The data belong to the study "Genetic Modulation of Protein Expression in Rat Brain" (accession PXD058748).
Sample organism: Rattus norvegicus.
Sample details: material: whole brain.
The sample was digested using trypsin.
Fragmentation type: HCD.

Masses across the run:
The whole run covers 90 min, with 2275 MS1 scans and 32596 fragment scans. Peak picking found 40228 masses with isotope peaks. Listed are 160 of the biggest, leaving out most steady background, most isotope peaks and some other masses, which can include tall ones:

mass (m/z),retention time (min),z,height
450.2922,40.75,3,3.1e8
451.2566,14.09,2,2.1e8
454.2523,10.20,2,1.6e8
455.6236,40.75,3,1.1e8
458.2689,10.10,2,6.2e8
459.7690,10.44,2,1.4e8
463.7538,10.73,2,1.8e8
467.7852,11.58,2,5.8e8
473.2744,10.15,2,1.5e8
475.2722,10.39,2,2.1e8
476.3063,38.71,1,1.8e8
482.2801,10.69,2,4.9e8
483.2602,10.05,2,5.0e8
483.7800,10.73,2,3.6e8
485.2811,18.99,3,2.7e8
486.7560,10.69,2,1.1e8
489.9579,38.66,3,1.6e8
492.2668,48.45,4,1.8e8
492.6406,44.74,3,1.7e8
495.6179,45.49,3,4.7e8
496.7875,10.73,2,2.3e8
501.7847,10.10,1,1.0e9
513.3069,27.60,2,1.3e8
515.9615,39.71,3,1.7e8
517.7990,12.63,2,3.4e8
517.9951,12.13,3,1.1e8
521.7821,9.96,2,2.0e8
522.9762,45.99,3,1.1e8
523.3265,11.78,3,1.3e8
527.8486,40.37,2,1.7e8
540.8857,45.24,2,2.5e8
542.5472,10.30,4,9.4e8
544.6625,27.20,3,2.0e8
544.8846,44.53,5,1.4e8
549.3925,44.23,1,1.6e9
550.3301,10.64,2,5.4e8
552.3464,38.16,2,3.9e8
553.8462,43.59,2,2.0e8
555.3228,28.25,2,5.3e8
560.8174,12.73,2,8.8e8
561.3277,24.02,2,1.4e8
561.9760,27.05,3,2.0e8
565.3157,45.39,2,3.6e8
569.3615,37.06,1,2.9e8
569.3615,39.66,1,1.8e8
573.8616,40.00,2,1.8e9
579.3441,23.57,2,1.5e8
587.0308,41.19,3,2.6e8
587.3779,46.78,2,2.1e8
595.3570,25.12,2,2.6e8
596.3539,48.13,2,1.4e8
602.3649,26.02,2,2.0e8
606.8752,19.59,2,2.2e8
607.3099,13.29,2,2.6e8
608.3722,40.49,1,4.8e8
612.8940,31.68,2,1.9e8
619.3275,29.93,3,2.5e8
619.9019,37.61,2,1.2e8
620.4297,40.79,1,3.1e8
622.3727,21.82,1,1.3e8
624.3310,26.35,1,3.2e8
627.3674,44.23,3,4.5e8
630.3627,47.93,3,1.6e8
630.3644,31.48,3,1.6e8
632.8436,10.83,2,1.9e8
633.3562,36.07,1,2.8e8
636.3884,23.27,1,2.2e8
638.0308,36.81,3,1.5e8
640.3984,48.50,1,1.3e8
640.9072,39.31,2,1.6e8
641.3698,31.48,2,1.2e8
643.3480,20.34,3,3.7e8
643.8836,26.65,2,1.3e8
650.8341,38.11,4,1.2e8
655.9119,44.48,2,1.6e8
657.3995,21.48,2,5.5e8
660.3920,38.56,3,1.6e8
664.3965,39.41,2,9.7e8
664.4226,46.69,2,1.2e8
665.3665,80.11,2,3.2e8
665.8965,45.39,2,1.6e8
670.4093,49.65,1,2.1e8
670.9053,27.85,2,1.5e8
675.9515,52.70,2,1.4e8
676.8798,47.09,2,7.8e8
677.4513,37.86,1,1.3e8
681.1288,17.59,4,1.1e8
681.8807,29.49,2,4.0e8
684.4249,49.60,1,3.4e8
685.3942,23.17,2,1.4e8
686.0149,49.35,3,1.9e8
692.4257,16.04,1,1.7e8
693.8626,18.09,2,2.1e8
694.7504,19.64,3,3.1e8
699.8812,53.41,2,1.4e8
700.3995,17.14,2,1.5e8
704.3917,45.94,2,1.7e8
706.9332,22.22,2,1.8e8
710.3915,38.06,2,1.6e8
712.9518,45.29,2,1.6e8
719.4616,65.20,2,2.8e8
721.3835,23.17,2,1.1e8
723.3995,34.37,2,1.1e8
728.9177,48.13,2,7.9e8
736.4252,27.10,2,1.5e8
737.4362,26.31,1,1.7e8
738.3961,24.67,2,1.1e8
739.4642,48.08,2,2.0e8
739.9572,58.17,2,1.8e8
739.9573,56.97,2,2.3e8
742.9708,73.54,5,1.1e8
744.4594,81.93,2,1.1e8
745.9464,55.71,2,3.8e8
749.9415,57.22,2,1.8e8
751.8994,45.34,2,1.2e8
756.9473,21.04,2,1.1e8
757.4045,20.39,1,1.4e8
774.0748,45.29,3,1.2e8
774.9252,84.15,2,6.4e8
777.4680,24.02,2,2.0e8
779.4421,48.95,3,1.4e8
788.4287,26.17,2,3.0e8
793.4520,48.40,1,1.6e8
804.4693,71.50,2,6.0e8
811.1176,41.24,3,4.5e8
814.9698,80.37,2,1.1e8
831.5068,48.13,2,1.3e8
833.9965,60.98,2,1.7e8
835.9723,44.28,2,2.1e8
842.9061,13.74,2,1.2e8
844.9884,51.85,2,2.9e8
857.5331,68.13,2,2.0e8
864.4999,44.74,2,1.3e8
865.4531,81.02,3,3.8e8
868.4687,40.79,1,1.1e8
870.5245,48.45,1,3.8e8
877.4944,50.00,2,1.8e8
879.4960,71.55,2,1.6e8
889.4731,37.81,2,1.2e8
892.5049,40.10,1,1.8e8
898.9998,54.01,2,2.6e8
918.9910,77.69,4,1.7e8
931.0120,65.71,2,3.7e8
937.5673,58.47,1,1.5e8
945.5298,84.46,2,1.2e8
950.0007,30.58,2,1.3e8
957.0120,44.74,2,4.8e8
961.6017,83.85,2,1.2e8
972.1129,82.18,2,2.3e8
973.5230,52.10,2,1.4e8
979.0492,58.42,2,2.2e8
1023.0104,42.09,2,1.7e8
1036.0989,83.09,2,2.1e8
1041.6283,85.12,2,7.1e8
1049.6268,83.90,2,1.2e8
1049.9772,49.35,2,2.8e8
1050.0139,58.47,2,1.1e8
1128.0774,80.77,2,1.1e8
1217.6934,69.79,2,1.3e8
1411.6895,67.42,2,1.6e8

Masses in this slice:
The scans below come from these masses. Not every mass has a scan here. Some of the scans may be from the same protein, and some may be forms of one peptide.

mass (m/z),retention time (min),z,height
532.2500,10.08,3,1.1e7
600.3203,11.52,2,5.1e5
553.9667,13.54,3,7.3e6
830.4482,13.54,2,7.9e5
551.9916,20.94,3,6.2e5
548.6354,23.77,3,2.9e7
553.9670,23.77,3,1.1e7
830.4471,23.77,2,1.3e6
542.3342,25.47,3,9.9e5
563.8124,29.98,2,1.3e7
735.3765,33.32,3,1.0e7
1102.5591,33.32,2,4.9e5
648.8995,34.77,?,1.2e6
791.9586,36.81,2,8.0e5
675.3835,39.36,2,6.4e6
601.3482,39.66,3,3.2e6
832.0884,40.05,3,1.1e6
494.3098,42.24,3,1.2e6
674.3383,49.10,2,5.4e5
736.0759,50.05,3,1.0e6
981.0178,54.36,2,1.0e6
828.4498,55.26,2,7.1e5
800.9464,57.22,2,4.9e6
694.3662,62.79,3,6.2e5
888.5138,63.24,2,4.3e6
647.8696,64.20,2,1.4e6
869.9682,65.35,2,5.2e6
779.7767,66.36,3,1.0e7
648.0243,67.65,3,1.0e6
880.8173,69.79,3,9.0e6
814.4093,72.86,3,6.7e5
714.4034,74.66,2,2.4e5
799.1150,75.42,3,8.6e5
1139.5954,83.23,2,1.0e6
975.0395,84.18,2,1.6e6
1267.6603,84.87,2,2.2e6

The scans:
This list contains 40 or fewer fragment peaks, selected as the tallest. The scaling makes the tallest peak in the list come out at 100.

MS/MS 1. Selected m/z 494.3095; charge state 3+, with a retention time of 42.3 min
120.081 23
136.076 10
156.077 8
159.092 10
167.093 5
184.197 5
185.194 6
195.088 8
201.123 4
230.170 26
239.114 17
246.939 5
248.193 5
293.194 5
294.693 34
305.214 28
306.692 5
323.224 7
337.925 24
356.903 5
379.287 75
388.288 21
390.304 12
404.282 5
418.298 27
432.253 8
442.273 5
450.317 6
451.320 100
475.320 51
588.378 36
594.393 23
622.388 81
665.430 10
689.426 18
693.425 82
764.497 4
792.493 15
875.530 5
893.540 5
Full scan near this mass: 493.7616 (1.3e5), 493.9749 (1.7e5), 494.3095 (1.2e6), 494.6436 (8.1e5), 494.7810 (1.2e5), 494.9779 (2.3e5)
Ions assigned: y1 = 451.320, y2 = 588.378, y2++ = 294.693, y3 = 689.426, b1 = 418.298, b2 = 475.320, b3 = 622.388, b4 = 693.425, b5 = 792.493, b6 = 893.540, b6-H2O = 875.530, a1 = 390.304, a3 = 594.393, a4 = 665.430, a5 = 764.497, int. VT = 201.123, int. TH = 239.114, imm. F = 120.081, intact tag = 305.214
Ranking:
1. [TMTpro]-LGFAVTHK[TMTpro] [99%]
From: Interactor protein for cytohesin exchange factors 1 (Ipcef1, Q80VL0)

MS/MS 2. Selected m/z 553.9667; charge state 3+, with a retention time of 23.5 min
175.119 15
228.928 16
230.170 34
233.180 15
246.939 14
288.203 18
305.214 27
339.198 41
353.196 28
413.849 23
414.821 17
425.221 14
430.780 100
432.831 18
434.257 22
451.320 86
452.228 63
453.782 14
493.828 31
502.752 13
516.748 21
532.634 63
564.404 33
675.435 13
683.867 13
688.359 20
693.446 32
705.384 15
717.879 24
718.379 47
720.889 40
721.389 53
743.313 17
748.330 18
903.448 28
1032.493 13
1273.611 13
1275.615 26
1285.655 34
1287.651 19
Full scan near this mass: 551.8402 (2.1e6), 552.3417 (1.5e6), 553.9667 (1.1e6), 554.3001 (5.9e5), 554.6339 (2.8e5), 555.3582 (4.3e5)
Ions assigned: y1 = 451.320, y2 = 564.404, y3 = 693.446, b1 = 434.257, b3 = 705.384, b3++ = 353.196, y3-H2O = 675.435, b3-NH3 = 688.359, b5-CH4SO = 903.448, b6-CH4SO = 1032.493, precursor-CH4SO+++ = 532.634, intact tag = 305.214
Ranking:
1. [TMTpro]-ERDM[Oxidation]DELK[TMTpro] [99%]
From: Sodium/potassium-transporting ATPase subunit alpha-1 (Atp1a1, P06685)

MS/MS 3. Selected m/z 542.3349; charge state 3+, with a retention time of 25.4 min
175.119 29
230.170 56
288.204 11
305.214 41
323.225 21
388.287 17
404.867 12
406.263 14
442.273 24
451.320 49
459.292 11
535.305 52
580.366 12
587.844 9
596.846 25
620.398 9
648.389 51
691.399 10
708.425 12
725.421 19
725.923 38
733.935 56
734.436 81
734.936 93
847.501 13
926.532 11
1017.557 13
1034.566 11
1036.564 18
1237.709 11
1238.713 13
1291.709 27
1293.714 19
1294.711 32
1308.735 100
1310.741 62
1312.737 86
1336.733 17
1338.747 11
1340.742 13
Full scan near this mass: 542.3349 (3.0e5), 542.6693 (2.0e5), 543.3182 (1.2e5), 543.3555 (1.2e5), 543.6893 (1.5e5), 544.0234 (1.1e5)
Ions assigned: y1 = 451.320, y2 = 580.366, y3 = 708.425, b1 = 406.263, b2 = 535.305, b3 = 648.389, b5++ = 459.292, b7++ = 587.844, y3-NH3 = 691.399, y4-NH3 = 847.501, a3 = 620.398, intact tag = 305.214
Ranking:
1. [TMTpro]-TELIRQEK[TMTpro] [95%]
From: Spectrin beta chain, non-erythrocytic 2 (Sptbn2, Q9QWN8)

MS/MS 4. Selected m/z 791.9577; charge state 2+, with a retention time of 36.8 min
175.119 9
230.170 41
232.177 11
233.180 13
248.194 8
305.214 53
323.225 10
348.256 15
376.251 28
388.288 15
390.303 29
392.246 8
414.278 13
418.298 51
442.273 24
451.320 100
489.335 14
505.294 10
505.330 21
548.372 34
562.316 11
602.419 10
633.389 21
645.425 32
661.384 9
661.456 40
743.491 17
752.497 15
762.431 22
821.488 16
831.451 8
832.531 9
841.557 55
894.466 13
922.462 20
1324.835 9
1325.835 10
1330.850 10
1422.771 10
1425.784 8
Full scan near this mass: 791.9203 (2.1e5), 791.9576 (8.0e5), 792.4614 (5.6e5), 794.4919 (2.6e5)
Ions assigned: y1 = 451.320, y3 = 661.456, y4 = 821.488, b1 = 418.298, b2 = 505.330, b3 = 633.389, b4 = 762.431, b5 = 922.462, a1 = 390.303, a5 = 894.466, intact tag = 305.214
Ranking:
1. [TMTpro]-LSQEC[Carbamidomethyl]PIK[TMTpro] [99%]
From: eIF5-mimic protein 1 (Bzw2, Q9WTT7)

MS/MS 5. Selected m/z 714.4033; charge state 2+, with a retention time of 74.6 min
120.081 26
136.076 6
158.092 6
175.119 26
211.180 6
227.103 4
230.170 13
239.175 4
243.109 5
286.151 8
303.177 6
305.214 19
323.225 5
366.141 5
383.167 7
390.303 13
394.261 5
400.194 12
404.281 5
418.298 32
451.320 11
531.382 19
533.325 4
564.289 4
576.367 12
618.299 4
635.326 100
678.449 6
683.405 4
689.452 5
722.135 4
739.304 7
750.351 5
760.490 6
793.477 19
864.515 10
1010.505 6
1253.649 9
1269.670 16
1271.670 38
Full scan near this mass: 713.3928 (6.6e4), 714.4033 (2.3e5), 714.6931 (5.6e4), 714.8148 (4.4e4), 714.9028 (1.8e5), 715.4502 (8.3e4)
Ions assigned: y1 = 175.119, y2 = 303.177, y4 = 564.289, y5 = 635.326, y6 = 750.351, y8 = 1010.505, b1 = 418.298, b2 = 531.382, b3 = 678.449, b4 = 793.477, b5 = 864.515, y1-NH3 = 158.092, y2-NH3 = 286.151, y3-NH3 = 400.194, y5-NH3 = 618.299, a1 = 390.303, int. NQ = 243.109, imm. F = 120.081, intact tag = 305.214
Ranking:
1. [TMTpro]-LLFDAFNQR [99%]
From: Phagosome assembly factor 1 (Phaf1, O08654)

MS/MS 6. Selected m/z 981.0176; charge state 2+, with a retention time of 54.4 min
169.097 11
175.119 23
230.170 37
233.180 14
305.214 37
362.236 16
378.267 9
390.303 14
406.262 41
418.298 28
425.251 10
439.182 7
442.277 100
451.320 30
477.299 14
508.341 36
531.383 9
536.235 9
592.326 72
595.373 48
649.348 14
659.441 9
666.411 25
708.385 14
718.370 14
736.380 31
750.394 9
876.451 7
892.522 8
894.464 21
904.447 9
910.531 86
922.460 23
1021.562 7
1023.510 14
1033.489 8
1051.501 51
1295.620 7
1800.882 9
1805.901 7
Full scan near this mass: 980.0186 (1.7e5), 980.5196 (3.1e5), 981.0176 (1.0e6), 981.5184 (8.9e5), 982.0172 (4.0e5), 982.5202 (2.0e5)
Ions assigned: y1 = 451.320, y2 = 508.341, y3 = 595.373, y4 = 666.411, y6 = 910.531, b1 = 406.262, b2 = 477.299, b3 = 592.326, b4 = 649.348, b5 = 736.380, b6 = 922.460, b7 = 1051.501, b9 = 1295.620, y6-H2O = 892.522, y7-H2O = 1021.562, b5-H2O = 718.370, b6-H2O = 904.447, b7-H2O = 1033.489, a1 = 378.267, a5 = 708.385, a6 = 894.464, a7 = 1023.510, intact tag = 305.214
Ranking:
1. [TMTpro]-TADGSWEPFASGK[TMTpro] [99%]
From: Transthyretin (Ttr, P02767)

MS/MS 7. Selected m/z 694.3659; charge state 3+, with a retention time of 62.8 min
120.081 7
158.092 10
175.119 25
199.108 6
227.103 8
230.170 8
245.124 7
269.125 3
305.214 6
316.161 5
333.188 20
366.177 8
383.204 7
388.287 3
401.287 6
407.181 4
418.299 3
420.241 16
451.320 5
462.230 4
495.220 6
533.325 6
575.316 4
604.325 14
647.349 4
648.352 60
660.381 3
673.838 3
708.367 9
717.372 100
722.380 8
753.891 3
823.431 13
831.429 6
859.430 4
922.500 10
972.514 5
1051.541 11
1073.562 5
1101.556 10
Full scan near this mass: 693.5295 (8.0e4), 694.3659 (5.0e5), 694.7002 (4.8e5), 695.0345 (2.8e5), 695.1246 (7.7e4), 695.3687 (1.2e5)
Ions assigned: y1 = 175.119, y3 = 333.188, y4 = 462.230, y5 = 575.316, y6 = 722.380, y7 = 823.431, y8 = 922.500, y9 = 1051.541, y10++ = 604.325, y12++ = 717.372, y14++ = 831.429, b1 = 420.241, b2 = 533.325, b3 = 648.352, b10++ = 753.891, y1-NH3 = 158.092, y2-NH3 = 245.124, y3-NH3 = 316.161, y12-H2O++ = 708.367, int. PE-CO = 199.108, int. PE = 227.103, int. PER = 383.204, imm. F = 120.081, intact tag = 305.214
Ranking:
1. [TMTpro]-DLDPEREVTFLEASR [99%]
From: Ras-related protein Rab-4B (Rab4b, P51146)

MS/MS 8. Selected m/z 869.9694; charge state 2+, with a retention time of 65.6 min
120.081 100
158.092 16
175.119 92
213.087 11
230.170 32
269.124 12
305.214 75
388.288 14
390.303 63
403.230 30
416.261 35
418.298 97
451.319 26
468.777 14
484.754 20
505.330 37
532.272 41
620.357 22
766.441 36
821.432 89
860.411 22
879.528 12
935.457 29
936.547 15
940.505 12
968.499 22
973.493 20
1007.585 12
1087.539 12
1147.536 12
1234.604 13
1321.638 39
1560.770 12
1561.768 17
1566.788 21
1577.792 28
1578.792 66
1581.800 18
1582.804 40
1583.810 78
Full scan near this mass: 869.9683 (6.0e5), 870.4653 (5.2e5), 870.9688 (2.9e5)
Ions assigned: y1 = 175.119, y3 = 403.230, y4 = 532.272, y8 = 860.411, y9 = 973.493, y10 = 1087.539, y11 = 1234.604, y12 = 1321.638, b1 = 418.298, b2 = 505.330, b4 = 766.441, b5 = 879.528, b6 = 936.547, b7 = 1007.585, y1-NH3 = 158.092, a1 = 390.303, imm. F = 120.081, intact tag = 305.214
Ranking:
1. [TMTpro]-ISFNLGAAEEVER [99%]
From: Phosphatase and actin regulator 1 (Phactr1, P62024)

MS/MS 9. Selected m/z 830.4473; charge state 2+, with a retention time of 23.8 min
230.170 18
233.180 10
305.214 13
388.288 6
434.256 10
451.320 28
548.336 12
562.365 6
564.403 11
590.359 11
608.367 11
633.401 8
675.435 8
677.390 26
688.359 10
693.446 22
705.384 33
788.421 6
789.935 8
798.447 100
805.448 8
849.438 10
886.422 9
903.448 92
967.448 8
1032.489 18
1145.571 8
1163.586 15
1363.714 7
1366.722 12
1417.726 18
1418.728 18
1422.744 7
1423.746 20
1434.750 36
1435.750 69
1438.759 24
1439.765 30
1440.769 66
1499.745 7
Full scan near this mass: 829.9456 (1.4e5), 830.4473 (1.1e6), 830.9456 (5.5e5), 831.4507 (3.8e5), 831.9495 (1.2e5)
The same neutral mass as scan 2, in a different charge state and at about the same time. Shared peaks include scan 2's b1, b3, y1, y2 and y3.
Ions assigned: y1 = 451.320, y2 = 564.403, y3 = 693.446, b1 = 434.256, b2 = 590.359, b3 = 705.384, b5 = 967.448, y3-H2O = 675.435, b3-NH3 = 688.359, b4-CH4SO = 788.421, b5-CH4SO = 903.448, b6-CH4SO = 1032.489, b7-CH4SO = 1145.571, a2 = 562.365, a3 = 677.390, precursor-CH4SO++ = 798.447, intact tag = 305.214
Ranking:
1. [TMTpro]-ERDM[Oxidation]DELK[TMTpro] [99%]
From: Sodium/potassium-transporting ATPase subunit alpha-1 (Atp1a1, P06685)

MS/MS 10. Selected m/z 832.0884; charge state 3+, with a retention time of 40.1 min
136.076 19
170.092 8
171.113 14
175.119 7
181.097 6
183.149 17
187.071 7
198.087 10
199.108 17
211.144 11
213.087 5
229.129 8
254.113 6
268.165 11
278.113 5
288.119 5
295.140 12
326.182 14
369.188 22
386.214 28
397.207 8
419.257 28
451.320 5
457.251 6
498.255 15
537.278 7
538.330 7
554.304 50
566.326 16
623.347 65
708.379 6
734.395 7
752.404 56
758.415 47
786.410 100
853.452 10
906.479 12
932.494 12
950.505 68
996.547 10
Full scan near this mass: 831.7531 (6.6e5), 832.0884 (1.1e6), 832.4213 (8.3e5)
Ions assigned: y1 = 175.119, y4 = 386.214, y5 = 457.251, y5++ = 229.129, y6 = 554.304, y8 = 752.404, y9 = 853.452, y10 = 950.505, b1 = 419.257, b2 = 566.326, b3 = 623.347, b4 = 786.410, b6 = 996.547, y4-NH3 = 369.188, y6-NH3 = 537.278, y8-H2O = 734.395, y10-H2O = 932.494, a2 = 538.330, a4 = 758.415, int. LG = 171.113, int. PT-H2O = 181.097, int. PL-CO = 183.149, int. GE = 187.071, int. PT = 199.108, int. PL = 211.144, int. PLG = 268.165, int. PLGE = 397.207, imm. Y = 136.076
Ranking:
1. [TMTpro]-NFGYPLGEM[Oxidation]SQPTPTPAPGGR [90%]
From: TGF-beta activated kinase 1/MAP3K7 binding protein 1 (Tab1, A0A0U1RRU5)

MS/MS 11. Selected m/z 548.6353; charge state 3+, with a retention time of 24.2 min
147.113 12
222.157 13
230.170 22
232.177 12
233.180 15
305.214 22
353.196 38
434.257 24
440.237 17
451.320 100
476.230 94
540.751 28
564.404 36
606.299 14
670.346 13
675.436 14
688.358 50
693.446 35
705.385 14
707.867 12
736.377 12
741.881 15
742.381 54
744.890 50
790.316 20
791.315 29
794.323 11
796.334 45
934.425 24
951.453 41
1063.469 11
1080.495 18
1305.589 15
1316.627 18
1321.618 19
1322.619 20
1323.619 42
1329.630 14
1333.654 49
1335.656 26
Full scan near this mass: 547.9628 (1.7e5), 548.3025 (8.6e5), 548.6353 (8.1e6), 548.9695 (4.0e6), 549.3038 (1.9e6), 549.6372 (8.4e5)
Against scan 2, the neutral mass is about 15.99 Da lighter. Recurring here: scan 2's b1, b3, b3++, y1, y2 and y3.
Ions assigned: y1 = 451.320, y2 = 564.404, y3 = 693.446, b1 = 434.257, b3 = 705.385, b3++ = 353.196, b5 = 951.453, b5++ = 476.230, b6 = 1080.495, b6++ = 540.751, y3-H2O = 675.436, b3-NH3 = 688.358, b5-NH3 = 934.425, b6-NH3 = 1063.469, intact tag = 305.214
Ranking:
1. [TMTpro]-ERDMDELK[TMTpro] [99%]
From: Sodium/potassium-transporting ATPase subunit alpha-1 (Atp1a1, P06685)

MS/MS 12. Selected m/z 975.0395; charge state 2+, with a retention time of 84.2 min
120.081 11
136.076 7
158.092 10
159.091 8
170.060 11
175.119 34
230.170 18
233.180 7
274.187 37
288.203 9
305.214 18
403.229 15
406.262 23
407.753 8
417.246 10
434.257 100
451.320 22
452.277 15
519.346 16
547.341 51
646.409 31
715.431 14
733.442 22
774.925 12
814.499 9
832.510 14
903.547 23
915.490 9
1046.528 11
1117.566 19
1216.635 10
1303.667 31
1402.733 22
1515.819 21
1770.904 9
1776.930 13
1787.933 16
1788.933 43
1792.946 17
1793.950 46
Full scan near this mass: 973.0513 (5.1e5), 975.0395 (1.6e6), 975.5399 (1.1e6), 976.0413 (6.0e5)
Ions assigned: y1 = 175.119, y2 = 274.187, y3 = 403.229, y8 = 915.490, y9 = 1046.528, y10 = 1117.566, y11 = 1216.635, y12 = 1303.667, y13 = 1402.733, y14 = 1515.819, b1 = 434.257, b2 = 547.341, b3 = 646.409, b4 = 733.442, b5 = 832.510, b6 = 903.547, y1-NH3 = 158.092, b4-H2O = 715.431, b5-H2O = 814.499, a1 = 406.262, a2 = 519.346, intact tag = 305.214
Ranking:
1. [TMTpro]-EIVSVAMAQALEEVR [99%]
From: Golgin subfamily A member 1 (Golga1, A6JEW1)

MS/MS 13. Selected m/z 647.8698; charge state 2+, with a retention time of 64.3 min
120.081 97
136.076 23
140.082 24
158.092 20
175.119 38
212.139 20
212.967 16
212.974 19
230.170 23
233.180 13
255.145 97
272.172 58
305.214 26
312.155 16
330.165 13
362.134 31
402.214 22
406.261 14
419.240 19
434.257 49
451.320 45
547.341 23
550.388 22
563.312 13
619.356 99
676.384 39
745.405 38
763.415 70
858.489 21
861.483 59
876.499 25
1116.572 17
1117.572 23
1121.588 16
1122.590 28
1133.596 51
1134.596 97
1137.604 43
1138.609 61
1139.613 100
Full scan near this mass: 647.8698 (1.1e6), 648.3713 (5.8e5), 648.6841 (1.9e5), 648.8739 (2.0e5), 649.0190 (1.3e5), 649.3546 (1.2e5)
Ions assigned: y1 = 175.119, y2 = 272.172, y3 = 419.240, y5 = 619.356, y7 = 861.483, b1 = 434.257, b2 = 547.341, b3 = 676.384, b4 = 763.415, b5 = 876.499, y1-NH3 = 158.092, y2-NH3 = 255.145, y3-NH3 = 402.214, b4-H2O = 745.405, b5-H2O = 858.489, a1 = 406.261, int. LES-H2O = 312.155, int. LES = 330.165, imm. F = 120.081, intact tag = 305.214
Ranking:
1. [TMTpro]-ELESLFPR [99%]
From: Tubulin-specific chaperone D (Tbcd, A0A8I5ZJB6)

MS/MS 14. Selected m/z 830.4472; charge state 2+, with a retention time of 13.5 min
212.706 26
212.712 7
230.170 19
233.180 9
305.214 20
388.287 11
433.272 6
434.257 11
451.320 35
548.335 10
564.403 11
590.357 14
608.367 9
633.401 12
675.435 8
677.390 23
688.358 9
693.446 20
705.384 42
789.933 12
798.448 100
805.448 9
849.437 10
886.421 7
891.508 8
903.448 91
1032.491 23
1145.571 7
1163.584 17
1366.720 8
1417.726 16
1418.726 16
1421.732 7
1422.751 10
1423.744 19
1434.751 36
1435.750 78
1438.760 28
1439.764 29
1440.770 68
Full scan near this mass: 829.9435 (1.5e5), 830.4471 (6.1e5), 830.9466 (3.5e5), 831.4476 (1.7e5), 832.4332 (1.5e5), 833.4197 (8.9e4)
Same precursor as scan 9, but 10 min earlier. Recurring here: that scan's b1, b2, b3, y1, y2 and y3.
Ions assigned: y1 = 451.320, y2 = 564.403, y3 = 693.446, b1 = 434.257, b2 = 590.357, b3 = 705.384, y3-H2O = 675.435, y5-CH4SO = 891.508, b3-NH3 = 688.358, b5-CH4SO = 903.448, b6-CH4SO = 1032.491, b7-CH4SO = 1145.571, a3 = 677.390, precursor-CH4SO++ = 798.448, intact tag = 305.214
Ranking:
1. [TMTpro]-ERDM[Oxidation]DELK[TMTpro] [99%]
From: Sodium/potassium-transporting ATPase subunit alpha-1 (Atp1a1, P06685)

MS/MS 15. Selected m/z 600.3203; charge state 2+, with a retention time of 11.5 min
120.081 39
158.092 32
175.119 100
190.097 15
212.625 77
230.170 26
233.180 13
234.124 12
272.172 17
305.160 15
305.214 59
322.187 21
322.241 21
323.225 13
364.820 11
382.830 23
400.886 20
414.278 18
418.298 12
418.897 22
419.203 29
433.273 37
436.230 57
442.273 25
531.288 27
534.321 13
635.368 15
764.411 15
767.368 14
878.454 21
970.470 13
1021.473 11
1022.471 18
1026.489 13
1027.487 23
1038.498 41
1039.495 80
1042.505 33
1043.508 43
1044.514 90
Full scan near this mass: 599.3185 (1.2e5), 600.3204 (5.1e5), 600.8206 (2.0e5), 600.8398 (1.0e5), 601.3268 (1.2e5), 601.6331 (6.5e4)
Ions assigned: y1 = 175.119, y2 = 322.187, y3 = 436.230, y6 = 767.368, b1 = 433.273, b2 = 534.321, b3 = 635.368, b4 = 764.411, b5 = 878.454, y1-NH3 = 158.092, y2-NH3 = 305.160, y3-NH3 = 419.203, imm. F = 120.081, intact tag = 305.214
Ranking:
1. [TMTpro]-QTTENFR [99%]
From: Rho GTPase-activating protein 39 (Arhgap39, A6HSD4)

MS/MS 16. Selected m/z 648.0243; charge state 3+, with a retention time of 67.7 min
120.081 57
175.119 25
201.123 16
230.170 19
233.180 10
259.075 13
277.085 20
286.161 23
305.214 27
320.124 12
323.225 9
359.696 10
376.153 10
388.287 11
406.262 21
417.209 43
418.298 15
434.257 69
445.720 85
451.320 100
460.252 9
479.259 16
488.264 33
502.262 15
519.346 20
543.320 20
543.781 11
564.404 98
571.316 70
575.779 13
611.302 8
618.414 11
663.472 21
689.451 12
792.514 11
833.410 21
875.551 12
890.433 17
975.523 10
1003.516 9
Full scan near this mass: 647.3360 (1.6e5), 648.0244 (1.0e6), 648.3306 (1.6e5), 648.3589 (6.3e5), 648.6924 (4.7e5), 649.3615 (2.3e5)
Ions assigned: y1 = 451.320, y2 = 564.404, y3 = 663.472, y4 = 792.514, b1 = 434.257, b2 = 571.316, b2++ = 286.161, b3++ = 359.696, b4 = 833.410, b4++ = 417.209, b5 = 890.433, b5++ = 445.720, b6 = 1003.516, b6++ = 502.262, b7++ = 575.779, y5-CH4SO = 875.551, a1 = 406.262, a2 = 543.320, a6 = 975.523, int. M[Oxidation]E-H2O = 259.075, int. M[Oxidation]E = 277.085, int. FDG = 320.124, int. M[Oxidation]EV = 376.153, imm. F = 120.081, intact tag = 305.214
Ranking:
1. [TMTpro]-EHFDGIM[Oxidation]EVLK[TMTpro] [99%]
From: AarF domain containing kinase 5 (Adck5, G3V9I7)

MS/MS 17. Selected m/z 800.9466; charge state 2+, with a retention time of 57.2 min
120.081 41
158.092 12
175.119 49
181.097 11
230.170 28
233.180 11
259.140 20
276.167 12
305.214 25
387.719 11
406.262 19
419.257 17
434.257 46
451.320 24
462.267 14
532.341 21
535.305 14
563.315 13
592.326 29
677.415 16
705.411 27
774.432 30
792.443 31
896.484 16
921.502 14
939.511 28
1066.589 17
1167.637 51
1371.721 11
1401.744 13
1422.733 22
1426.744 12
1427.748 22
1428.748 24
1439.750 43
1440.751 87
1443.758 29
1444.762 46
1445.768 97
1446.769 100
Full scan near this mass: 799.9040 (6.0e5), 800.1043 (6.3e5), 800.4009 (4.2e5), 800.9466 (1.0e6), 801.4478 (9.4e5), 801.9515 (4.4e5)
Ions assigned: y1 = 175.119, y2 = 276.167, y4 = 462.267, y5 = 563.315, y8 = 896.484, y10 = 1066.589, y11 = 1167.637, b1 = 434.257, b2 = 535.305, b3 = 592.326, b4 = 705.411, b5 = 792.443, b6 = 939.511, y1-NH3 = 158.092, y2-NH3 = 259.140, b5-H2O = 774.432, b6-H2O = 921.502, a1 = 406.262, a4 = 677.415, imm. F = 120.081, intact tag = 305.214
Ranking:
1. [TMTpro]-ETGISFVTSVTR [99%]
From: Dedicator of cyto-kinesis 3 (Dock3, F1M4N6)

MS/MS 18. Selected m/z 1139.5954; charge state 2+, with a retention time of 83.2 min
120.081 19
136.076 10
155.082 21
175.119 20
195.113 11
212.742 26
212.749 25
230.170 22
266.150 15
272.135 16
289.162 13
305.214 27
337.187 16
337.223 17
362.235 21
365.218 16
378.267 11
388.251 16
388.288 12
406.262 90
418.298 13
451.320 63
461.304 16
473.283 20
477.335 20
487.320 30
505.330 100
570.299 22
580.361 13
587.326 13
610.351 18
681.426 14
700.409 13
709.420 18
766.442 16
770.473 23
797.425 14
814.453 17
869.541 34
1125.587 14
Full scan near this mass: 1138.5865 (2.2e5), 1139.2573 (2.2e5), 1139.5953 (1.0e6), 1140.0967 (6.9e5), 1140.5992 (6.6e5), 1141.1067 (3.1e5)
Ions assigned: y1 = 451.320, y2 = 580.361, y3 = 766.442, y6 = 1125.587, b1 = 406.262, b3 = 610.351, b4 = 709.420, a1 = 378.267, a4 = 681.426, imm. F = 120.081, intact tag = 305.214
Ranking:
1. [TMTpro]-TFGVIESDPFDWEK[TMTpro] [99%]
From: non-specific serine/threonine protein kinase (Ttbk2, A0A8I6AER0)

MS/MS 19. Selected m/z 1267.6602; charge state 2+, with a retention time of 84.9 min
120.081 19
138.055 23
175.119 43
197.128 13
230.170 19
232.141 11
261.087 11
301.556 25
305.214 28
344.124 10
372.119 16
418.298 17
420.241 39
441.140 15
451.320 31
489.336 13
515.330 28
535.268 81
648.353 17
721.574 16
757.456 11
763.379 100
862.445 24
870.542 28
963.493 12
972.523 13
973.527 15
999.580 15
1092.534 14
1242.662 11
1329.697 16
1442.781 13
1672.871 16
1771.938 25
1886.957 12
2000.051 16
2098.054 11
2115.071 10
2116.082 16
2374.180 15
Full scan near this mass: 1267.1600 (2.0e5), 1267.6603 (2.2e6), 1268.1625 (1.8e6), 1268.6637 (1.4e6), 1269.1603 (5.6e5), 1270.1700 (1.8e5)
Ions assigned: y1 = 175.119, y4 = 515.330, y6 = 757.456, y7 = 870.542, y8 = 999.580, y10 = 1242.662, y11 = 1329.697, y12 = 1442.781, y14 = 1672.871, y15 = 1771.938, y16 = 1886.957, y17 = 2000.051, y18 = 2115.071, b1 = 420.241, b2 = 535.268, b3 = 648.353, b4 = 763.379, b5 = 862.445, b6 = 963.493, b7 = 1092.534, y18-NH3 = 2098.054, intact tag = 305.214, y18 M+1 = 2116.082
Ranking:
1. [TMTpro]-DDLDVTELSNEELLEQLVR [99%]
From: Lamina-associated polypeptide 2, isoform beta (Tmpo, Q62733)

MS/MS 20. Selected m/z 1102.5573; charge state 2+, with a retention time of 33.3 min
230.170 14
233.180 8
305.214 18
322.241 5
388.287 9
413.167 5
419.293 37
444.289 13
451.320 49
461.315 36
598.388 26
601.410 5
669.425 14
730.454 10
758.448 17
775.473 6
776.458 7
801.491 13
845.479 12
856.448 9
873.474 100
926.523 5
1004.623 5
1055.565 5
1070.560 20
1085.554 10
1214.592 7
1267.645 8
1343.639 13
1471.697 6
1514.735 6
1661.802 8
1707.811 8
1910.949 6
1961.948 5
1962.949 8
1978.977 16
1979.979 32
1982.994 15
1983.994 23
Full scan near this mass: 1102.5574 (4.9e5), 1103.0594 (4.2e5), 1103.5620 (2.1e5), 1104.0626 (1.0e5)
Ions assigned: y1 = 451.320, y2 = 598.388, y3 = 669.425, y5 = 926.523, y6 = 1055.565, b1 = 461.315, b4 = 758.448, b5 = 873.474, y8-CH4SO = 1267.645, b5-NH3 = 856.448, b7-CH4SO = 1085.554, b8-CH4SO = 1214.592, b9-CH4SO = 1343.639, b10-CH4SO = 1471.697, a3 = 601.410, a4 = 730.454, a5 = 845.479, precursor-CH4SO++ = 1070.560, int. PAED = 413.167, intact tag = 305.214
Ranking:
1. [TMTpro]-RPAEDM[Oxidation]EEEQAFK[TMTpro] [99%]
From: Heterogeneous nuclear ribonucleoprotein K (Hnrnpk, P61980)

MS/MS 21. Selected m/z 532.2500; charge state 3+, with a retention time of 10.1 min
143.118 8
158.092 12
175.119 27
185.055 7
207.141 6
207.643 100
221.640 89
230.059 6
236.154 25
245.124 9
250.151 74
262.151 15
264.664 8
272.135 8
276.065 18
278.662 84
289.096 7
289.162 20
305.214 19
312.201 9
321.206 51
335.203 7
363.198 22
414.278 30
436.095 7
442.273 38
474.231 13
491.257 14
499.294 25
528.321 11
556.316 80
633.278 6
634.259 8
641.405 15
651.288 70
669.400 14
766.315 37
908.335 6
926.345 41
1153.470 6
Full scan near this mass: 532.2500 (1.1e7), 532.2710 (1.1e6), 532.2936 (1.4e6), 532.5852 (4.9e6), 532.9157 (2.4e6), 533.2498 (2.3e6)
Ions assigned: y1 = 175.119, y2 = 262.151, y3 = 363.198, y4 = 491.257, y5 = 651.288, y6 = 766.315, y7 = 926.345, y10 = 1153.470, b1 = 442.273, b1++ = 221.640, b2 = 499.294, b2++ = 250.151, b3 = 556.316, b3++ = 278.662, b4 = 669.400, b4++ = 335.203, y1-NH3 = 158.092, y2-NH3 = 245.124, y4-NH3 = 474.231, y5-H2O = 633.278, y5-NH3 = 634.259, y7-H2O = 908.335, a1 = 414.278, a3 = 528.321, a4 = 641.405, int. C[Carbamidomethyl]D = 276.065, int. C[Carbamidomethyl]Q = 289.096, int. C[Carbamidomethyl]DC[Carbamidomethyl] = 436.095, intact tag = 305.214
Ranking:
1. [TMTpro]-HGGIC[Carbamidomethyl]DC[Carbamidomethyl]QTSR [99%]
From: Mitochondrial-processing peptidase subunit alpha (Pmpca, P20069)

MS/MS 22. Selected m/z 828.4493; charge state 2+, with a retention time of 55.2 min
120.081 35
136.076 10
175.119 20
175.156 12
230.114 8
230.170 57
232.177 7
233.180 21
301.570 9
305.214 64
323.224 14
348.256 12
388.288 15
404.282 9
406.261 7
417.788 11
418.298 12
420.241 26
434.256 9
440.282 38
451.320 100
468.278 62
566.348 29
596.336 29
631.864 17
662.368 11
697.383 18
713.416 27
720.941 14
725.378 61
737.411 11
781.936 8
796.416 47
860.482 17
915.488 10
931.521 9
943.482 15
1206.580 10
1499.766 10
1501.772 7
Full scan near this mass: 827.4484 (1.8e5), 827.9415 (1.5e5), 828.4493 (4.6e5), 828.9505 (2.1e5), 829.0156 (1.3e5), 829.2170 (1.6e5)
Ions assigned: y1 = 451.320, y2 = 566.348, y3 = 713.416, y4 = 860.482, y5 = 931.521, b1 = 468.278, b2 = 596.336, b3 = 725.378, b4 = 796.416, b5 = 943.482, a1 = 440.282, a3 = 697.383, a5 = 915.488, imm. F = 120.081, imm. Y = 136.076, intact tag = 305.214
Ranking:
1. [TMTpro]-YQEAFFDK[TMTpro] [99%]
From: Dedicator of cyto-kinesis 3 (Dock3, F1M4N6)

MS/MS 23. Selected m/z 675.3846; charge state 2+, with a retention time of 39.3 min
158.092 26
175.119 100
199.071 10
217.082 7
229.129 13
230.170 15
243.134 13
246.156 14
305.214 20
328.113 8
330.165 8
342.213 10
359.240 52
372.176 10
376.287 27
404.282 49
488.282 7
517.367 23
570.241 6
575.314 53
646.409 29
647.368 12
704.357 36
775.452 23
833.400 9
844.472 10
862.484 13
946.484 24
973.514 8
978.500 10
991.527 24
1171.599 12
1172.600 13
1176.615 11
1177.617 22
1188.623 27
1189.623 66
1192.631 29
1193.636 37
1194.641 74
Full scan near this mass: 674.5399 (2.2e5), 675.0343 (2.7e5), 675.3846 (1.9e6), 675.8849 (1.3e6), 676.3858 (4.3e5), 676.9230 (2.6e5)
Ions assigned: y1 = 175.119, y2 = 246.156, y3 = 359.240, y4 = 488.282, y5 = 575.314, y6 = 704.357, y7 = 833.400, y8 = 946.484, b1 = 404.282, b2 = 517.367, b3 = 646.409, b4 = 775.452, b5 = 862.484, b6 = 991.527, y1-NH3 = 158.092, y2-NH3 = 229.129, y3-NH3 = 342.213, b5-H2O = 844.472, b6-H2O = 973.514, a1 = 376.287, int. ES-H2O = 199.071, int. ES = 217.082, int. LE = 243.134, int. SEL = 330.165, int. LEE = 372.176, intact tag = 305.214
Ranking:
1. [TMTpro]-VLEESELAR [99%]
From: Neurabin-2 (Ppp1r9b, O35274)

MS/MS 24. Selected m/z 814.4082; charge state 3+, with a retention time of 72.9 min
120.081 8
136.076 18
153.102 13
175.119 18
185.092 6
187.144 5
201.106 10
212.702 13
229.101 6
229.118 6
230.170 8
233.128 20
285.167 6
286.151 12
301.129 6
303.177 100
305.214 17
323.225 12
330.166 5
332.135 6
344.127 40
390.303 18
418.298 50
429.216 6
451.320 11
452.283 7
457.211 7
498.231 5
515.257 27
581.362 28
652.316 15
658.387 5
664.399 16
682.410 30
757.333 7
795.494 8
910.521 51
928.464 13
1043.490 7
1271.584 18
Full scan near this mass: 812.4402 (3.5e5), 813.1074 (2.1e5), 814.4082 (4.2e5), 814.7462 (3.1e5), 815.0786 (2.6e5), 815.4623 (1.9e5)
Ions assigned: y1 = 175.119, y2 = 303.177, y4 = 515.257, y5 = 652.316, y7 = 928.464, y8 = 1043.490, y10 = 1271.584, b1 = 418.298, b2 = 581.362, b3 = 682.410, b4 = 795.494, b5 = 910.521, y2-H2O = 285.167, y2-NH3 = 286.151, y4-NH3 = 498.231, b3-H2O = 664.399, a1 = 390.303, int. PM-CO = 201.106, int. PM = 229.101, int. LD = 229.118, int. YH = 301.129, int. TLD = 330.166, int. PMD = 344.127, int. PMDL = 457.211, int. PMDLYH = 757.333, imm. Y = 136.076, intact tag = 305.214
Ranking:
1. [TMTpro]-IYTLDPYPMDLYHPDQR [99%]
From: Sprouty-related, EVH1 domain-containing protein 2 (Spred2, Q3C2P8)

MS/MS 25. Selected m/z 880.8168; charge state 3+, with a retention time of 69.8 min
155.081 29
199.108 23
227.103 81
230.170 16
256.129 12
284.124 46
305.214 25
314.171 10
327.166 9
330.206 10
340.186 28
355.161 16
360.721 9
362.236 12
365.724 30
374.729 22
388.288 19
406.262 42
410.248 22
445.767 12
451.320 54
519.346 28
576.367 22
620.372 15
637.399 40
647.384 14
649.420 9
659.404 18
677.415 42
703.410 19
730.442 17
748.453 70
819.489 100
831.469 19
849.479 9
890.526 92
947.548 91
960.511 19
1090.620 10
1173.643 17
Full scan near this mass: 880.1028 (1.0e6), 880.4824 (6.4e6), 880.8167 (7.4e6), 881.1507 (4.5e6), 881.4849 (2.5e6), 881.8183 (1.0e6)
Ions assigned: y1 = 451.320, y2 = 637.399, b1 = 406.262, b2 = 519.346, b3 = 576.367, b4 = 677.415, b5 = 748.453, b6 = 819.489, b7 = 890.526, b8 = 947.548, b10 = 1173.643, y2-NH3 = 620.372, y4-CH4SO = 849.479, y6-CH4SO = 1090.620, b4-H2O = 659.404, b5-H2O = 730.442, a4 = 649.420, int. GP = 155.081, int. PE-CO = 199.108, int. PE = 227.103, int. GPE = 284.124, int. ELA = 314.171, int. PEL = 340.186, int. AGPE = 355.161, intact tag = 305.214
Ranking:
1. [TMTpro]-TLGTAAAGPELAELQEM[Oxidation]WK[TMTpro] [90%]
From: Spectrin beta chain, non-erythrocytic 2 (Sptbn2, Q9QWN8)

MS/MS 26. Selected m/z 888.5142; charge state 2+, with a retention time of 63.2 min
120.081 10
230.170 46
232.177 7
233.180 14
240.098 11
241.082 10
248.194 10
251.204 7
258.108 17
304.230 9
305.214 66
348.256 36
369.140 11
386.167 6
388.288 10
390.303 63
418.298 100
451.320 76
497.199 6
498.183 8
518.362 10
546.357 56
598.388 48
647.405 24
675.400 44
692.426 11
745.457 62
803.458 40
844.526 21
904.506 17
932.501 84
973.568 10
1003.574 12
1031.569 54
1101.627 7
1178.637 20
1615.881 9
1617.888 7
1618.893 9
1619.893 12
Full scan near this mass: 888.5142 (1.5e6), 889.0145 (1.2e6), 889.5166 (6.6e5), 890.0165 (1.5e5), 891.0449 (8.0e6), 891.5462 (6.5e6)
Ions assigned: y1 = 451.320, y2 = 598.388, y3 = 745.457, y4 = 844.526, y5 = 973.568, y6 = 1101.627, b1 = 418.298, b2 = 546.357, b3 = 675.400, b4 = 803.458, b5 = 932.501, b6 = 1031.569, b7 = 1178.637, a1 = 390.303, a2 = 518.362, a3 = 647.405, a5 = 904.506, a6 = 1003.574, int. QE-H2O = 240.098, int. QE = 258.108, int. QEQ = 386.167, imm. F = 120.081, intact tag = 305.214
Ranking:
1. [TMTpro]-LQEQEVFFK[TMTpro] [99%]
From: STE20-like serine/threonine-protein kinase (Slk, O08815)

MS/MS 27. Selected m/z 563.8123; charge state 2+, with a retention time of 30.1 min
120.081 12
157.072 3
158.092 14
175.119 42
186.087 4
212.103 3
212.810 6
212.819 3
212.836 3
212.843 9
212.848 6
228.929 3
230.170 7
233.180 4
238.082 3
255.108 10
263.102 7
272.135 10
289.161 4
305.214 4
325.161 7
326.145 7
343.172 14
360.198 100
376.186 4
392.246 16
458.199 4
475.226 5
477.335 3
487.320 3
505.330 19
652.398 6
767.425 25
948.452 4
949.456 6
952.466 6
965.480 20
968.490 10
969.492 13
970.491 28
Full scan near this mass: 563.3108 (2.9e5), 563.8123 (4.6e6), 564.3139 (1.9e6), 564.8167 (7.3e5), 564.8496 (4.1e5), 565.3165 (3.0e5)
Ions assigned: y1 = 175.119, y2 = 289.161, y3 = 360.198, y4 = 475.226, b1 = 392.246, b2 = 505.330, b3 = 652.398, b4 = 767.425, y1-NH3 = 158.092, y2-NH3 = 272.135, y3-NH3 = 343.172, y4-NH3 = 458.199, b2-H2O = 487.320, a2 = 477.335, int. AN = 186.087, int. FD = 263.102, int. LFD = 376.186, imm. F = 120.081, intact tag = 305.214
Ranking:
1. [TMTpro]-SLFDANR [99%]
From: Spectrin beta chain, non-erythrocytic 2 (Sptbn2, Q9QWN8)

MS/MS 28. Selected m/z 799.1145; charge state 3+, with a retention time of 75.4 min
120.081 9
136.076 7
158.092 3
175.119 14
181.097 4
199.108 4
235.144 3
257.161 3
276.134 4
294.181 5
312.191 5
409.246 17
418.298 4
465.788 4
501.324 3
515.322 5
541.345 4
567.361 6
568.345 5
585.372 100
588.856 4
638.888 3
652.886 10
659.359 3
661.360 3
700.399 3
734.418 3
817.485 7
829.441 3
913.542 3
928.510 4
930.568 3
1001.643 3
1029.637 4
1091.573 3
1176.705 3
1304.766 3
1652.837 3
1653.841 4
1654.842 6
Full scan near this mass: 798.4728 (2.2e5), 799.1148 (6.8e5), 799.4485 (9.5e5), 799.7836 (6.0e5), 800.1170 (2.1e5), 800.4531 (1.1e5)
Ions assigned: y1 = 175.119, y5 = 585.372, y6 = 700.399, y7 = 829.441, y8 = 928.510, y9 = 1091.573, b1 = 418.298, b4 = 817.485, b4++ = 409.246, b5 = 930.568, b5++ = 465.788, b6 = 1029.637, b6++ = 515.322, b7 = 1176.705, b7++ = 588.856, b8 = 1304.766, b8++ = 652.886, b9++ = 734.418, y1-NH3 = 158.092, y2-NH3 = 257.161, y5-H2O = 567.361, y5-NH3 = 568.345, b5-NH3 = 913.542, a6 = 1001.643, int. PT-H2O = 181.097, int. PT = 199.108, int. FQ = 276.134, int. PTI-H2O = 294.181, int. PTI = 312.191, imm. F = 120.081, imm. Y = 136.076
Ranking:
1. [TMTpro]-IRQDLVFQYVEDPTIVR [99%]
From: Plexin-A4 (Plxna4, D3ZES7)

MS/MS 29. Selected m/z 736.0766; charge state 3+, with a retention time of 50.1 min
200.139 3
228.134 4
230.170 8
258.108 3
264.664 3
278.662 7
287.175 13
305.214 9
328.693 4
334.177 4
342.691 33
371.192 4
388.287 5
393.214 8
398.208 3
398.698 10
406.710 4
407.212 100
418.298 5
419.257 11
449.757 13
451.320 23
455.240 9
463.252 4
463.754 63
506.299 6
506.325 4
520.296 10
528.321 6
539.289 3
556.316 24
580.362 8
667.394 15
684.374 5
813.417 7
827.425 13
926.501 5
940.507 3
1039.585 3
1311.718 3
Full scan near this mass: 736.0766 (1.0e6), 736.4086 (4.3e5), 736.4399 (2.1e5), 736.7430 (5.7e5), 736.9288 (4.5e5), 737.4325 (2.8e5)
Ions assigned: y1 = 451.320, y2 = 580.362, y3 = 667.394, y4 = 827.425, y5 = 940.507, b1 = 419.257, b2 = 556.316, b2++ = 278.662, b3 = 684.374, b3++ = 342.691, b4 = 813.417, b4++ = 407.212, b5 = 926.501, b5++ = 463.754, b6 = 1039.585, b6++ = 520.296, b2-NH3 = 539.289, b3-NH3++ = 334.177, b4-H2O++ = 398.208, b4-NH3++ = 398.698, b5-NH3++ = 455.240, a2 = 528.321, int. LN-CO = 200.139, int. LN = 228.134, int. QE = 258.108, int. QEL = 371.192, intact tag = 305.214
Ranking:
1. [TMTpro]-NHQELILNIC[Carbamidomethyl]SEK[TMTpro] [99%]
From: Ccdc186 (Ccdc186, A0ABZ3NNW6)

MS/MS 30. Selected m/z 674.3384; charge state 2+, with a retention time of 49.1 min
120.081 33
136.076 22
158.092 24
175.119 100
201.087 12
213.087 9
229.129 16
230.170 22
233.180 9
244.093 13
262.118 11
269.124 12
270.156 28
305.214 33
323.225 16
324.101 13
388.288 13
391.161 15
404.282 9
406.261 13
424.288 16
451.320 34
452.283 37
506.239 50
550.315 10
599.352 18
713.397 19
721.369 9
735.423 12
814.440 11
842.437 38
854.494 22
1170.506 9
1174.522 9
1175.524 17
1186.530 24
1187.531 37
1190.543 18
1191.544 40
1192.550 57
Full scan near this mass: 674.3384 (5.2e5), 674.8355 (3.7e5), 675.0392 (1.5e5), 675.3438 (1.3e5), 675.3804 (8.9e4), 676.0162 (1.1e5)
Ions assigned: y1 = 175.119, y4 = 506.239, b1 = 452.283, b2 = 599.352, b3 = 713.397, b4 = 842.437, y1-NH3 = 158.092, a1 = 424.288, a4 = 814.440, int. FNE = 391.161, imm. F = 120.081, intact tag = 305.214
Ranking:
1. [TMTpro]-FFNEMAER [99%]
From: Small G protein signaling modulator 1 (Sgsm1, A0A8I6A6E1)

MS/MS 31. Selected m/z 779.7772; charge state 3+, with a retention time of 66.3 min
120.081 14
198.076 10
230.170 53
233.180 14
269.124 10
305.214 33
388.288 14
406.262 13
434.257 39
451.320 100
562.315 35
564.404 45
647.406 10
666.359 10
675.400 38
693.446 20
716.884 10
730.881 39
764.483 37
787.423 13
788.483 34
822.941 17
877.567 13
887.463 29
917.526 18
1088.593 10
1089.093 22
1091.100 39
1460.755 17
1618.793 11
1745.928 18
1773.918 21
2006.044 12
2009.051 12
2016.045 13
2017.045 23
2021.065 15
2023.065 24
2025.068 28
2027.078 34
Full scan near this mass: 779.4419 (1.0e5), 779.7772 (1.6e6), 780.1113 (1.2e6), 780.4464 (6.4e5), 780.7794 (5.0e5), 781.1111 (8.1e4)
Ions assigned: y1 = 451.320, y2 = 564.404, y3 = 693.446, y4 = 764.483, y5 = 877.567, b1 = 434.257, b2 = 562.315, b3 = 675.400, b4 = 788.483, b5 = 917.526, b8++ = 666.359, b9 = 1460.755, b9++ = 730.881, b10++ = 787.423, b11++ = 822.941, b12 = 1773.918, b12++ = 887.463, a1 = 406.262, a3 = 647.406, a12 = 1745.928, intact tag = 305.214
Ranking:
1. [TMTpro]-EQLLEREEEIAELK[TMTpro] [99%]
From: Liprin-alpha-3 (Ppfia3, Q91Z79)

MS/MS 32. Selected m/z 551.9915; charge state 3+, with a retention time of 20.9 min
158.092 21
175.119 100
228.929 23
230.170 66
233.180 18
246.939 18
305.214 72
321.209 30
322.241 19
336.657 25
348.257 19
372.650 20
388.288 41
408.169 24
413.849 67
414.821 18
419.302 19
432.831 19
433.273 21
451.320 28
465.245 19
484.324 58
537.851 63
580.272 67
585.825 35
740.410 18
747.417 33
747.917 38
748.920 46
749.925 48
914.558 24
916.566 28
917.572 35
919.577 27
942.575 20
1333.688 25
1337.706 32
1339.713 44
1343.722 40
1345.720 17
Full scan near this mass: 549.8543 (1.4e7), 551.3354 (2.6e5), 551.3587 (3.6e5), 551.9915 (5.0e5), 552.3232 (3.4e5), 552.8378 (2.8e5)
Ions assigned: y1 = 175.119, y4 = 484.324, y7++ = 537.851, b1 = 465.245, b2 = 580.272, b5++ = 585.825, y1-NH3 = 158.092, intact tag = 305.214
Ranking:
1. [TMTpro]-C[Carbamidomethyl]DTGK[TMTpro]PVLR [98%]
From: Diacylglycerol kinase (Dgkh, D3ZSZ6)

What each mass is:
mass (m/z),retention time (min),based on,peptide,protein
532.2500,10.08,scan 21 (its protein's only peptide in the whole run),[TMTpro]-HGGIC[Carbamidomethyl]DC[Carbamidomethyl]QTSR,Pmpca (rests on one peptide)
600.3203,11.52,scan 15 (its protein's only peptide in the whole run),[TMTpro]-QTTENFR,Arhgap39 (rests on one peptide)
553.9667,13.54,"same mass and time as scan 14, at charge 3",[TMTpro]-ERDM[Oxidation]DELK[TMTpro],Atp1a1
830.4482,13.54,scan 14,[TMTpro]-ERDM[Oxidation]DELK[TMTpro],Atp1a1
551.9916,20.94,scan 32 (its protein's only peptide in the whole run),[TMTpro]-C[Carbamidomethyl]DTGK[TMTpro]PVLR,Dgkh (rests on one peptide)
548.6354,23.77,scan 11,[TMTpro]-ERDMDELK[TMTpro],Atp1a1
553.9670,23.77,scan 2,[TMTpro]-ERDM[Oxidation]DELK[TMTpro],Atp1a1
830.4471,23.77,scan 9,[TMTpro]-ERDM[Oxidation]DELK[TMTpro],Atp1a1
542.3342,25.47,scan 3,[TMTpro]-TELIRQEK[TMTpro],Sptbn2
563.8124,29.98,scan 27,[TMTpro]-SLFDANR,Sptbn2
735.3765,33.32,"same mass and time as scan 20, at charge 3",[TMTpro]-RPAEDM[Oxidation]EEEQAFK[TMTpro],Hnrnpk
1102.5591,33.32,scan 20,[TMTpro]-RPAEDM[Oxidation]EEEQAFK[TMTpro],Hnrnpk
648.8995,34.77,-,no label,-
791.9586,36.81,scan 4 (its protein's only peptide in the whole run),[TMTpro]-LSQEC[Carbamidomethyl]PIK[TMTpro],Bzw2 (rests on one peptide)
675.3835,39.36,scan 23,[TMTpro]-VLEESELAR,Ppp1r9b
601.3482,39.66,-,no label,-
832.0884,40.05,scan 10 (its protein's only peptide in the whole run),[TMTpro]-NFGYPLGEM[Oxidation]SQPTPTPAPGGR,Tab1 (rests on one peptide)
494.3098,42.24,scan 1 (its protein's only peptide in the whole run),[TMTpro]-LGFAVTHK[TMTpro],Ipcef1 (rests on one peptide)
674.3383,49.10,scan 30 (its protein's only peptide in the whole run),[TMTpro]-FFNEMAER,Sgsm1 (rests on one peptide)
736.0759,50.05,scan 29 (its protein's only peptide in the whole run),[TMTpro]-NHQELILNIC[Carbamidomethyl]SEK[TMTpro],Ccdc186 (rests on one peptide)
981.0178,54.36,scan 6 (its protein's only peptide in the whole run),[TMTpro]-TADGSWEPFASGK[TMTpro],Ttr (rests on one peptide)
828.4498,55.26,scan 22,[TMTpro]-YQEAFFDK[TMTpro],Dock3
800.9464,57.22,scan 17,[TMTpro]-ETGISFVTSVTR,Dock3
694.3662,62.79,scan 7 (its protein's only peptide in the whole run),[TMTpro]-DLDPEREVTFLEASR,Rab4b (rests on one peptide)
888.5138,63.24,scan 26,[TMTpro]-LQEQEVFFK[TMTpro],Slk
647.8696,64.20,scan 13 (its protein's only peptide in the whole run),[TMTpro]-ELESLFPR,Tbcd (rests on one peptide)
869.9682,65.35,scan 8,[TMTpro]-ISFNLGAAEEVER,Phactr1
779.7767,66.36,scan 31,[TMTpro]-EQLLEREEEIAELK[TMTpro],Ppfia3
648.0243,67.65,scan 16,[TMTpro]-EHFDGIM[Oxidation]EVLK[TMTpro],Adck5
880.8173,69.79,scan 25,[TMTpro]-TLGTAAAGPELAELQEM[Oxidation]WK[TMTpro],Sptbn2
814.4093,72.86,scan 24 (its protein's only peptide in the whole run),[TMTpro]-IYTLDPYPMDLYHPDQR,Spred2 (rests on one peptide)
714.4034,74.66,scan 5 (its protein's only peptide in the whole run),[TMTpro]-LLFDAFNQR,Phaf1 (rests on one peptide)
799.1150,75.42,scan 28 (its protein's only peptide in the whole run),[TMTpro]-IRQDLVFQYVEDPTIVR,Plxna4 (rests on one peptide)
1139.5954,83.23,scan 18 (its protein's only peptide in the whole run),[TMTpro]-TFGVIESDPFDWEK[TMTpro],Ttbk2 (rests on one peptide)
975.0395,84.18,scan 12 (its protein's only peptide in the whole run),[TMTpro]-EIVSVAMAQALEEVR,Golga1 (rests on one peptide)
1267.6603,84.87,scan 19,[TMTpro]-DDLDVTELSNEELLEQLVR,Tmpo

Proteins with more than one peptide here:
- Scans 3, 25 and 27: 3 peptides of Spectrin beta chain, non-erythrocytic 2 (Sptbn2, Q9QWN8). These scans cover residues 415-422, 1378-1384 and 1553-1571 of its 2388 residues.
- Scans 17 and 22: 2 peptides of Dedicator of cyto-kinesis 3 (Dock3, F1M4N6). These scans cover residues 1184-1195 and 1559-1566 of its 2071 residues.